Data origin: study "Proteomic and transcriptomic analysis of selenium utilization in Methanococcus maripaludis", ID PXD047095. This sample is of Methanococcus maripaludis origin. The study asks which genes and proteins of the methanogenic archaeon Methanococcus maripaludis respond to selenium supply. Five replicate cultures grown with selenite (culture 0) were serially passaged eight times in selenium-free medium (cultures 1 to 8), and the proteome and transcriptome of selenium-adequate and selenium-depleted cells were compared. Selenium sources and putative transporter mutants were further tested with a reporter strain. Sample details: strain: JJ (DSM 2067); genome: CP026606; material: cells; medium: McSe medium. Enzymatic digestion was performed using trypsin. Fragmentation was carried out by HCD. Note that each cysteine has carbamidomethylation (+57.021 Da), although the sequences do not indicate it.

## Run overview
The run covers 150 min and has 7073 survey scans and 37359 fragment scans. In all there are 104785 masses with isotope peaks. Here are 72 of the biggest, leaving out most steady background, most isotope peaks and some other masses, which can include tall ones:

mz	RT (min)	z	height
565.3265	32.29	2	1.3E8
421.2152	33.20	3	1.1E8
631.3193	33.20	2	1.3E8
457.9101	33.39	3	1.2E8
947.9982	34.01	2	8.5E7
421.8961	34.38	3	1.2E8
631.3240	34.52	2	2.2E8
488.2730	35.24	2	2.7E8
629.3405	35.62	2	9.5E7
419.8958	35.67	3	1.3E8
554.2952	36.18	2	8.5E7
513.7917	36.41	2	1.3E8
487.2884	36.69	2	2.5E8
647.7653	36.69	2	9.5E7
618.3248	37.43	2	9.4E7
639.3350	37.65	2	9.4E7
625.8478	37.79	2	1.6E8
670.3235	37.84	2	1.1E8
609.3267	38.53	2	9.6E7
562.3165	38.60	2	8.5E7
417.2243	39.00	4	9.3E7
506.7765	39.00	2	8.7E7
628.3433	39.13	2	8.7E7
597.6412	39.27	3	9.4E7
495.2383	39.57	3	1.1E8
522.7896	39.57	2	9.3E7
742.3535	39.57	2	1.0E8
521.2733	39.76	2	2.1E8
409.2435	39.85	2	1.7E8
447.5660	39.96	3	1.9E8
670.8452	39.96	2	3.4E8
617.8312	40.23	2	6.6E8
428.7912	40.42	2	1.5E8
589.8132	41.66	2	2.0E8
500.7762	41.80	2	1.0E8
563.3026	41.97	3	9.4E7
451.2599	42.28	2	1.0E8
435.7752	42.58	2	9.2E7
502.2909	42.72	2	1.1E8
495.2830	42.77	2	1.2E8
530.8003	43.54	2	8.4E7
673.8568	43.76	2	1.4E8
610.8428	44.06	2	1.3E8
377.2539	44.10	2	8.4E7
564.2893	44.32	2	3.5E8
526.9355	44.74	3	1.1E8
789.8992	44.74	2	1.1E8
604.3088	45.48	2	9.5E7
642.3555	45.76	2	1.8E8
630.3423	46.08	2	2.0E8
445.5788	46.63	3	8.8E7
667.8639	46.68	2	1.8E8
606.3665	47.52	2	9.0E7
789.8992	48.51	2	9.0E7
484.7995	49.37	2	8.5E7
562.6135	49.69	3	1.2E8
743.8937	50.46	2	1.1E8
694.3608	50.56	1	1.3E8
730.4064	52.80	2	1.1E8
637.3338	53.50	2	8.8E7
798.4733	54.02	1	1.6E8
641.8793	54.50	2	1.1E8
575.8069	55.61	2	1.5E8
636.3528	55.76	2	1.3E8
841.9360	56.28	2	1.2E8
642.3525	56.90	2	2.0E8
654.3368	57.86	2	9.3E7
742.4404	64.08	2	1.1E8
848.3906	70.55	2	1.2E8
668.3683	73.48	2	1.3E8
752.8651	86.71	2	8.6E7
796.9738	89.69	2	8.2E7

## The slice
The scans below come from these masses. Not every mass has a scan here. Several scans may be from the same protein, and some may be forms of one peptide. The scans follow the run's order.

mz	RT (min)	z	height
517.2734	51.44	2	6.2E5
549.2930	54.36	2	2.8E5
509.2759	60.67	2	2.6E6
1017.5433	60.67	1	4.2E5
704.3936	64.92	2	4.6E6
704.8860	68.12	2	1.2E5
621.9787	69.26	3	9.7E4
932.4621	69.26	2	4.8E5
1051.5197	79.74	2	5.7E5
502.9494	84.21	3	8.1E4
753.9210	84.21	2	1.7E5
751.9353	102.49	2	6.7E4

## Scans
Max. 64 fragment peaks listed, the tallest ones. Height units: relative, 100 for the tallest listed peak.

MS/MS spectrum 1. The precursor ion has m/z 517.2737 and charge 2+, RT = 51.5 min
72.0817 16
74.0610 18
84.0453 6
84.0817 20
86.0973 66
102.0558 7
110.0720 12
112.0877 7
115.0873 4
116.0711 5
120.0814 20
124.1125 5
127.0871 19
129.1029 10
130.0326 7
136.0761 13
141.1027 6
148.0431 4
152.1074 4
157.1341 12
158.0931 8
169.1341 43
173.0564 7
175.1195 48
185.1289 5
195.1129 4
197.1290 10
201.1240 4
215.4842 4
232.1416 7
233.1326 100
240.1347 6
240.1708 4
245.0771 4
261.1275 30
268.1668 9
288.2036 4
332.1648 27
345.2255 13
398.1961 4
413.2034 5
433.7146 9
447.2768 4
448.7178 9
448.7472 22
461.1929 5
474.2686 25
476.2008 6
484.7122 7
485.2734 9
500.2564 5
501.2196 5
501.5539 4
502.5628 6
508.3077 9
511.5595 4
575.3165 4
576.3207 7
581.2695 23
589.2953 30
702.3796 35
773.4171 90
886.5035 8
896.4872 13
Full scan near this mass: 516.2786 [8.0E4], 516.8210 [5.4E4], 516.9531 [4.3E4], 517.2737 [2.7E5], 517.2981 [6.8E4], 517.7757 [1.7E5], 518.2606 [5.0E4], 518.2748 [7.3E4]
Identified fragments:
| m/z | ion |
|---|---|
| 175.1195 | y1 |
| 232.1416 | y2 |
| 345.2255 | y3 |
| 474.2686 | y4 |
| 589.2953 | y5 |
| 702.3796 | y6 |
| 773.4171 | y7 |
| 886.5035 | y8 |
| 261.1275 | b2 |
| 332.1648 | b3 |
| 158.0931 | y1-NH3 |
| 197.1290 | b2-CH4SO |
| 268.1668 | b3-CH4SO |
| 233.1326 | a2 |
| 485.2734 | p-CH4SO++ |
| 157.1341 | int IA-CO |
| 185.1289 | int IA |
| 245.0771 | int DE |
| 84.0453 | imm(E-H2O) |
| 86.0973 | imm(L/I) |
| 102.0558 | imm(E) |
| 112.0877 | imm(R-NH3) |
Top hit: M(+15.99)IAIDELGR
Assignment confidence: 99%
Source protein: Phosphoglucosamine mutase (glmM, A0A2L1CCU1)

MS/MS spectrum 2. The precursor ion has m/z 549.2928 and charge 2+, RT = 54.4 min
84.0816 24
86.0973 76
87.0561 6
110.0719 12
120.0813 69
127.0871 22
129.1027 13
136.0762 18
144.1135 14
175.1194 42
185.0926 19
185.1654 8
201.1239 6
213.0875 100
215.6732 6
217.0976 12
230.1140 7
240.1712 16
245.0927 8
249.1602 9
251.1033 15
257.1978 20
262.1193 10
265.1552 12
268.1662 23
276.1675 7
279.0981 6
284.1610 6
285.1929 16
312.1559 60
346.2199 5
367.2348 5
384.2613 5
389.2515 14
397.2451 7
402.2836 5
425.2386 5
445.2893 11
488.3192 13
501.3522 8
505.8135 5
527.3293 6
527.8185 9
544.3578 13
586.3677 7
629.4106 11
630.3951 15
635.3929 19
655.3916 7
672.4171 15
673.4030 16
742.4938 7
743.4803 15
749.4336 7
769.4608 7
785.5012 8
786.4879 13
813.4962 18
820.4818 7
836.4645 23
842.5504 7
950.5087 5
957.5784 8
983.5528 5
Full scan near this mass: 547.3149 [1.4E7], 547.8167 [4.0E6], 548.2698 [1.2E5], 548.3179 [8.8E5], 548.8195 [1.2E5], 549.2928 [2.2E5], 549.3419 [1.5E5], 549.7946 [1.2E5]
Identified fragments:
| m/z | ion |
|---|---|
| 175.1194 | y1 |
| 276.1675 | y2 |
| 389.2515 | y3 |
| 488.3192 | y4 |
| 635.3929 | y5 |
| 749.4336 | y6 |
| 836.4645 | y7 |
| 950.5087 | y8 |
| 262.1193 | b2 |
| 245.0927 | b2-NH3 |
| 86.0973 | imm(L/I) |
| 87.0561 | imm(N) |
| 120.0813 | imm(F) |
Top hit: FNSNFVITR
Assignment confidence: 99%
Source protein: Bifunctional protein HldE (hldE_2, A0A2L1CCT7)

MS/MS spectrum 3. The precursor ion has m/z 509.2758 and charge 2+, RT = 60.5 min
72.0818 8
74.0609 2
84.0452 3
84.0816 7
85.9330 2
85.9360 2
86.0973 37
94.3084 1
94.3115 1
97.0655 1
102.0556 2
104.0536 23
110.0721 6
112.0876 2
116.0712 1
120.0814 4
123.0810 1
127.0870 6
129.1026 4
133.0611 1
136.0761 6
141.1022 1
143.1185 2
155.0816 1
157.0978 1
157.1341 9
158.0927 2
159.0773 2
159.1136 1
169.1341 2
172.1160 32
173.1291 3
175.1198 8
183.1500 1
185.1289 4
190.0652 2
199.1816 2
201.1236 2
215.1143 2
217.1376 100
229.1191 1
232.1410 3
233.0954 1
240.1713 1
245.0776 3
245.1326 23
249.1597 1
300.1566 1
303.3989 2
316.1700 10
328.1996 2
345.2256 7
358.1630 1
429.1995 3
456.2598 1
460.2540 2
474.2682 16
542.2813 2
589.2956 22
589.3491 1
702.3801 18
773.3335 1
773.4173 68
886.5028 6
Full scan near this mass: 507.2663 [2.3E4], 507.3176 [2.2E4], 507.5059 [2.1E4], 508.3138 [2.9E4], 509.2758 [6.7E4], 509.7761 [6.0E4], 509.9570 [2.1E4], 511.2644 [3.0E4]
Compared with scan 1, the neutral mass is about 16.00 Da lighter. Recurring here: scan 1's y1, y2, y3, y4, y5, y6, y7 and y8. Moved by the same mass: that scan's b2 to 245.1326, b3 to 316.1700.
Identified fragments:
| m/z | ion |
|---|---|
| 175.1198 | y1 |
| 232.1410 | y2 |
| 345.2256 | y3 |
| 474.2682 | y4 |
| 589.2956 | y5 |
| 702.3801 | y6 |
| 773.4173 | y7 |
| 886.5028 | y8 |
| 245.1326 | b2 |
| 316.1700 | b3 |
| 158.0927 | y1-NH3 |
| 215.1143 | y2-NH3 |
| 328.1996 | y3-NH3 |
| 456.2598 | y4-H2O |
| 217.1376 | a2 |
| 157.1341 | int IA-CO |
| 185.1289 | int IA |
| 201.1236 | int ID-CO |
| 229.1191 | int ID |
| 245.0776 | int DE |
| 300.1566 | int AID |
| 358.1630 | int IDE |
| 429.1995 | int AIDE |
| 84.0452 | imm(E-H2O) |
| 86.0973 | imm(L/I) |
| 102.0556 | imm(E) |
| 104.0536 | imm(M) |
| 112.0876 | imm(R-NH3) |
Top hit: MIAIDELGR
Assignment confidence: 99%
Source protein: Phosphoglucosamine mutase (glmM, A0A2L1CCU1)

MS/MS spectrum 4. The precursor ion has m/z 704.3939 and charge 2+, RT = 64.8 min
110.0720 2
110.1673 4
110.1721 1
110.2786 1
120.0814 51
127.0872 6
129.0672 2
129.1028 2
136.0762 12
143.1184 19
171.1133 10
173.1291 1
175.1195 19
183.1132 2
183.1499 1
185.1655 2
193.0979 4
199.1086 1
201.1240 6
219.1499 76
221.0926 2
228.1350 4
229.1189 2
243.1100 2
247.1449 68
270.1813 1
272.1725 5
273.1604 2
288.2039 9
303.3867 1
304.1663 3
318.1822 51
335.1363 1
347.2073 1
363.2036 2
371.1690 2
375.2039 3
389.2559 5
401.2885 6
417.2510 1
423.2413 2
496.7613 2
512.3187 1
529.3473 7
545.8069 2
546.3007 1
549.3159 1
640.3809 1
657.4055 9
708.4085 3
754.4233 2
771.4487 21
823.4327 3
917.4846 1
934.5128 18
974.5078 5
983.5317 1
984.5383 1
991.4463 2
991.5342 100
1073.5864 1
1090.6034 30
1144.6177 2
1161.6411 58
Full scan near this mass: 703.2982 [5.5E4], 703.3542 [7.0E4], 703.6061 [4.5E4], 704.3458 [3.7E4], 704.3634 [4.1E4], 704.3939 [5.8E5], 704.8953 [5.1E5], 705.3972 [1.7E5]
Identified fragments:
| m/z | ion |
|---|---|
| 175.1195 | y1 |
| 288.2039 | y2 |
| 401.2885 | y3 |
| 529.3473 | y4 |
| 657.4055 | y5 |
| 771.4487 | y6 |
| 934.5128 | y7 |
| 991.5342 | y8 |
| 1090.6034 | y9 |
| 545.8069 | y9++ |
| 1161.6411 | y10 |
| 247.1449 | b2 |
| 318.1822 | b3 |
| 417.2510 | b4 |
| 512.3187 | y4-NH3 |
| 640.3809 | y5-NH3 |
| 754.4233 | y6-NH3 |
| 917.4846 | y7-NH3 |
| 974.5078 | y8-NH3 |
| 1073.5864 | y9-NH3 |
| 1144.6177 | y10-NH3 |
| 219.1499 | a2 |
| 389.2559 | a4 |
| 143.1184 | int VA-CO |
| 171.1133 | int VA |
| 193.0979 | int GY-CO |
| 221.0926 | int GY |
| 228.1350 | int AVG |
| 243.1100 | int NQ |
| 270.1813 | int VAV |
| 335.1363 | int GYN |
| 371.1690 | int NQQ |
| 120.0814 | imm(F) |
| 136.0762 | imm(Y) |
Top hit: FVAVGYNQQLLR
Assignment confidence: 99%
Source protein: Bifunctional protein HldE (hldE_2, A0A2L1CCT7)

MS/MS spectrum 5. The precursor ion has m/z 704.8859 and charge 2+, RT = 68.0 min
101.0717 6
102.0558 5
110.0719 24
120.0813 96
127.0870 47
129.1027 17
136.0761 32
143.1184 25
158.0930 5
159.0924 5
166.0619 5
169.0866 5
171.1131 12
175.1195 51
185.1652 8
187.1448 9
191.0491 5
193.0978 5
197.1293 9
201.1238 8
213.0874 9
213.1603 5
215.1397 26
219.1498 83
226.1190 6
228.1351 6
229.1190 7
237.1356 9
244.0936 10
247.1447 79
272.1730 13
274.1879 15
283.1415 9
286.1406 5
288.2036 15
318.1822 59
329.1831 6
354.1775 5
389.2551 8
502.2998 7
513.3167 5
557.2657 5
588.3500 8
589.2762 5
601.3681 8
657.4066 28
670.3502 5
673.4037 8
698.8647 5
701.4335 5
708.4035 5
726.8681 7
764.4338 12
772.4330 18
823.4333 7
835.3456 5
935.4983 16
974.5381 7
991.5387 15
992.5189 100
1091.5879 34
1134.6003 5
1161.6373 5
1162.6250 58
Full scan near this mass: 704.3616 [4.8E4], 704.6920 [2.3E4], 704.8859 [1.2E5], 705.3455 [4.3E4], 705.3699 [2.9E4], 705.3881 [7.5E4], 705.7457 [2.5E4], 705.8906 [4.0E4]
Relative to scan 4, this peptide measures about 0.98 Da heavier. Shared peaks include that scan's b2, b3, y1, y2 and y5. Shifted by that mass: that scan's y6 to 772.4330, y7 to 935.4983, y8 to 992.5189, y9 to 1091.5879, y10 to 1162.6250.
Identified fragments:
| m/z | ion |
|---|---|
| 175.1195 | y1 |
| 288.2036 | y2 |
| 657.4066 | y5 |
| 772.4330 | y6 |
| 935.4983 | y7 |
| 992.5189 | y8 |
| 1091.5879 | y9 |
| 1162.6250 | y10 |
| 247.1447 | b2 |
| 318.1822 | b3 |
| 158.0930 | y1-NH3 |
| 219.1498 | a2 |
| 143.1184 | int VA-CO |
| 171.1131 | int VA |
| 228.1351 | int AVG |
| 244.0936 | int N(+0.98)Q |
| 101.0717 | imm(Q) |
| 120.0813 | imm(F) |
| 136.0761 | imm(Y) |
Top hit: FVAVGYN(+0.98)QQLLR
Assignment confidence: 98%
Source protein: Bifunctional protein HldE (hldE_2, A0A2L1CCT7)

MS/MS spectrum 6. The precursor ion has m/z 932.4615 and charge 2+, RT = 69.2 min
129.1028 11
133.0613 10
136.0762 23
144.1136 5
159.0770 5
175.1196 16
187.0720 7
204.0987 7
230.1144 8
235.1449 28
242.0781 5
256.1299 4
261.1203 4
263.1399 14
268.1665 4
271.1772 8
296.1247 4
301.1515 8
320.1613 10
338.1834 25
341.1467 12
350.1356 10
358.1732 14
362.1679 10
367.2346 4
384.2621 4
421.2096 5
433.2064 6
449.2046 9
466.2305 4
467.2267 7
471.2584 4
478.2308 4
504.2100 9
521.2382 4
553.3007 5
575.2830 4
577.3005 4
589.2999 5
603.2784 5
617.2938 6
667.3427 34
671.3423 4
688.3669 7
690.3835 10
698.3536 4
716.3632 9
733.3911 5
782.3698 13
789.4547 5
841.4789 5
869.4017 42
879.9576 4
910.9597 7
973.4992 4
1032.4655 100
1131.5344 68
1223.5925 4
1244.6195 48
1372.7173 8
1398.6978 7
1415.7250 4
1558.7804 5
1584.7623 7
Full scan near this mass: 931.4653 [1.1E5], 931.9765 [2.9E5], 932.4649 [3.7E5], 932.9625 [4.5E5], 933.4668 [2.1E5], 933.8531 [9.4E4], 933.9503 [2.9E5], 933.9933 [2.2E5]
Identified fragments:
| m/z | ion |
|---|---|
| 175.1196 | y1 |
| 338.1834 | y2 |
| 467.2267 | y3 |
| 667.3427 | y5 |
| 782.3698 | y6 |
| 869.4017 | y7 |
| 1032.4655 | y8 |
| 1131.5344 | y9 |
| 1244.6195 | y10 |
| 1415.7250 | y11 |
| 263.1399 | b2 |
| 320.1613 | b3 |
| 449.2046 | b4 |
| 733.3911 | b6 |
| 1398.6978 | y11-NH3 |
| 1584.7623 | y13-NH3 |
| 603.2784 | b5-NH3 |
| 716.3632 | b6-NH3 |
| 235.1449 | a2 |
| 421.2096 | a4 |
| 159.0770 | int GE-CO |
| 187.0720 | int GE |
| 301.1515 | int EK(+43.01) |
| 350.1356 | int YGE |
| 358.1732 | int GEK(+43.01) |
| 384.2621 | int K(+43.01)LV |
| 471.2584 | int GEK(+43.01)L |
| 521.2382 | int YGEK(+43.01) |
| 136.0762 | imm(Y) |
Top hit: VYGEK(+43.01)LVYSDSIEYR
Assignment confidence: 90%
Source protein: Fibrillarin-like rRNA/tRNA 2'-O-methyltransferase (flpA, Q6LZM7)

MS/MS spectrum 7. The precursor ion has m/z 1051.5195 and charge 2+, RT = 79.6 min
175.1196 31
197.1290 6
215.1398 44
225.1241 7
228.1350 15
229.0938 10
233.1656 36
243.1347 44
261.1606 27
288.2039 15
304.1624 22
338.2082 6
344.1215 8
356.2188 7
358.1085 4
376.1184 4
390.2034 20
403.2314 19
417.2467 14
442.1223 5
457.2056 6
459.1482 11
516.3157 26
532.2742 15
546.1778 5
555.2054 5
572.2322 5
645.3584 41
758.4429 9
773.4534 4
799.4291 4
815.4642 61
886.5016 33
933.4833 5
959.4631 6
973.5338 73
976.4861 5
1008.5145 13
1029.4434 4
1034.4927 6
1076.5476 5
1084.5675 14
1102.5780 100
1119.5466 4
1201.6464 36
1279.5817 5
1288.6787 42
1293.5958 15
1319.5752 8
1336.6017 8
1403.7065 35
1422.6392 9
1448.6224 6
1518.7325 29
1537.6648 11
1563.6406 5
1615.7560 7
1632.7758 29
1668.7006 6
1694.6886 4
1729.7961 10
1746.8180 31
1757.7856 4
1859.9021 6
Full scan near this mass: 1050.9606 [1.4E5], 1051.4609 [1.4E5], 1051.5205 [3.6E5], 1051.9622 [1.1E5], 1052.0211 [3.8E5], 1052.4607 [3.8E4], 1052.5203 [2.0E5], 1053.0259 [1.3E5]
Identified fragments:
| m/z | ion |
|---|---|
| 175.1196 | y1 |
| 304.1624 | y2 |
| 403.2314 | y3 |
| 516.3157 | y4 |
| 645.3584 | y5 |
| 758.4429 | y6 |
| 815.4642 | y7 |
| 886.5016 | y8 |
| 973.5338 | y9 |
| 1102.5780 | y10 |
| 1201.6464 | y11 |
| 1288.6787 | y12 |
| 1403.7065 | y13 |
| 1518.7325 | y14 |
| 1632.7758 | y15 |
| 1746.8180 | y16 |
| 1859.9021 | y17 |
| 243.1347 | b2 |
| 356.2188 | b3 |
| 1084.5675 | y10-H2O |
| 1615.7560 | y15-NH3 |
| 1729.7961 | y16-NH3 |
| 225.1241 | b2-H2O |
| 338.2082 | b3-H2O |
| 215.1398 | a2 |
| 228.1350 | int IN |
| 229.0938 | int NN |
| 344.1215 | int NND |
| 457.2056 | int INND |
| 459.1482 | int NNDD |
Top hit: EIINNDDSVESAGLELVER
Assignment confidence: 99%
Source protein: Bifunctional protein HldE (hldE_2, A0A2L1CCT7)

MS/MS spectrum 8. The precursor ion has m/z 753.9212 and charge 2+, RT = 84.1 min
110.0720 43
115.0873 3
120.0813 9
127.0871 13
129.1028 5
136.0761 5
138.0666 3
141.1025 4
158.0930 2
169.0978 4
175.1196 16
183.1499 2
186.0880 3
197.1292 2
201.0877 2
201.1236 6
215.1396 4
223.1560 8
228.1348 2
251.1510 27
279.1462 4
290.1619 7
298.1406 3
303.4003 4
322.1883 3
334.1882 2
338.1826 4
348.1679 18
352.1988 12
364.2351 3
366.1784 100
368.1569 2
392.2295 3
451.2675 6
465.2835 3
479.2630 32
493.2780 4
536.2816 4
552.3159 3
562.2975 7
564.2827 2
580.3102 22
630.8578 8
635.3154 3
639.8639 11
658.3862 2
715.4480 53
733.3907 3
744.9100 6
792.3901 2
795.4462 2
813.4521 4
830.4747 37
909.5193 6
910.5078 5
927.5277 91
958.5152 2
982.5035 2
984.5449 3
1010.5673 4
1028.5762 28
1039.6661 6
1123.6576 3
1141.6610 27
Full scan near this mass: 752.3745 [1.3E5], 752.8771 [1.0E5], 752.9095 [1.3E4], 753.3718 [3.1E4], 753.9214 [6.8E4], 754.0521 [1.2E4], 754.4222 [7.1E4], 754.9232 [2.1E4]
Identified fragments:
| m/z | ion |
|---|---|
| 175.1196 | y1 |
| 715.4480 | y7 |
| 830.4747 | y8 |
| 927.5277 | y9 |
| 1028.5762 | y10 |
| 1141.6610 | y11 |
| 639.8639 | y12++ |
| 366.1784 | b3 |
| 479.2630 | b4 |
| 580.3102 | b5 |
| 792.3901 | b7 |
| 158.0930 | y1-NH3 |
| 813.4521 | y8-NH3 |
| 909.5193 | y9-H2O |
| 910.5078 | y9-NH3 |
| 1010.5673 | y10-H2O |
| 1123.6576 | y11-H2O |
| 630.8578 | y12-H2O++ |
| 348.1679 | b3-H2O |
| 562.2975 | b5-H2O |
| 201.1236 | a2 |
| 338.1826 | a3 |
| 451.2675 | a4 |
| 552.3159 | a5 |
| 744.9100 | p-H2O++ |
| 197.1292 | int LT-H2O |
| 215.1396 | int LT |
| 223.1560 | int IH-CO |
| 251.1510 | int IH |
| 334.1882 | int HLT-H2O |
| 352.1988 | int HLT |
| 364.2351 | int IHL |
| 465.2835 | int IHLT |
| 110.0720 | imm(H) |
Top hit: DIHLTPDGILSGLR
Assignment confidence: 99%
Source protein: Phosphoglucosamine mutase (glmM, A0A2L1CCU1)

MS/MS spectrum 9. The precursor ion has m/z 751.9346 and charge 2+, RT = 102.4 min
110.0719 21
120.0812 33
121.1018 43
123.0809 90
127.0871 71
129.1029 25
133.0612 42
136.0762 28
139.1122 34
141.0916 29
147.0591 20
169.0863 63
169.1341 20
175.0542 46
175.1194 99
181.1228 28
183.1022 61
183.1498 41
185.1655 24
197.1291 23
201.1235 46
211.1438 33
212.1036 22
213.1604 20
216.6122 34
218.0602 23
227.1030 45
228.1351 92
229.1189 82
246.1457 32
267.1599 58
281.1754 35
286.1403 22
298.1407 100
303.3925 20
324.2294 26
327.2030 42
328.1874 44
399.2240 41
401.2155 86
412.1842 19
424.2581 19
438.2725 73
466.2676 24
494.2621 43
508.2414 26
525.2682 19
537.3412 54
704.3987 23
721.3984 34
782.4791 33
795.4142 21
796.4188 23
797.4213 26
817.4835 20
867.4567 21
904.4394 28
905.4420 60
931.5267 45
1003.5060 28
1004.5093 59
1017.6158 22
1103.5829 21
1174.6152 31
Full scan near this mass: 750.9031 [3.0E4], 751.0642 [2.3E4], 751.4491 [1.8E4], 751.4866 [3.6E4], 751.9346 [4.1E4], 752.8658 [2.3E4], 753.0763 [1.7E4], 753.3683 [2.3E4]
Identified fragments:
| m/z | ion |
|---|---|
| 133.0612 | y1 |
| 246.1457 | y2 |
| 782.4791 | y7 |
| 228.1351 | b2 |
| 525.2682 | b5 |
| 931.5267 | b9 |
| 229.1189 | y2-NH3 |
| 327.2030 | y3-H2O |
| 328.1874 | y3-NH3 |
| 508.2414 | b5-NH3 |
Top hit: INPEAPVPILNVLN
Assignment confidence: 90%
Source protein: Bifunctional protein HldE (hldE_2, A0A2L1CCT7)

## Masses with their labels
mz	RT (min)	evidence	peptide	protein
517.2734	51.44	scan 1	M(+15.99)IAIDELGR	glmM
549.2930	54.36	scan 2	FNSNFVITR	Bifunctional protein HldE (A0A2L1CCT7)
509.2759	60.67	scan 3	MIAIDELGR	glmM
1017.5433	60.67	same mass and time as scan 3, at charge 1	MIAIDELGR	glmM
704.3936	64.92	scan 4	FVAVGYNQQLLR	Bifunctional protein HldE (A0A2L1CCT7)
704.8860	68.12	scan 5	FVAVGYN(+0.98)QQLLR	Bifunctional protein HldE (A0A2L1CCT7)
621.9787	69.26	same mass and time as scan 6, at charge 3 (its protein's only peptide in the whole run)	VYGEK(+43.01)LVYSDSIEYR	flpA (rests on one peptide)
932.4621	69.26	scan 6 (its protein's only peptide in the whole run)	VYGEK(+43.01)LVYSDSIEYR	flpA (rests on one peptide)
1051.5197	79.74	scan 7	EIINNDDSVESAGLELVER	Bifunctional protein HldE (A0A2L1CCT7)
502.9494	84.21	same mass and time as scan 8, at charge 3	DIHLTPDGILSGLR	glmM
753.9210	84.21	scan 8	DIHLTPDGILSGLR	glmM
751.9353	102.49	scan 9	INPEAPVPILNVLN	Bifunctional protein HldE (A0A2L1CCT7)

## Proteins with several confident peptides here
- Scans 1, 3 and 8: 2 peptides of Phosphoglucosamine mutase (glmM, A0A2L1CCU1). These scans cover residues 242-250 and 328-341 of its 452 residues.
- Scans 2, 4, 5, 7 and 9: 4 peptides of Bifunctional protein HldE (hldE_2, A0A2L1CCT7). These scans cover residues 21-34, 98-109 and 197-224 of its 306 residues.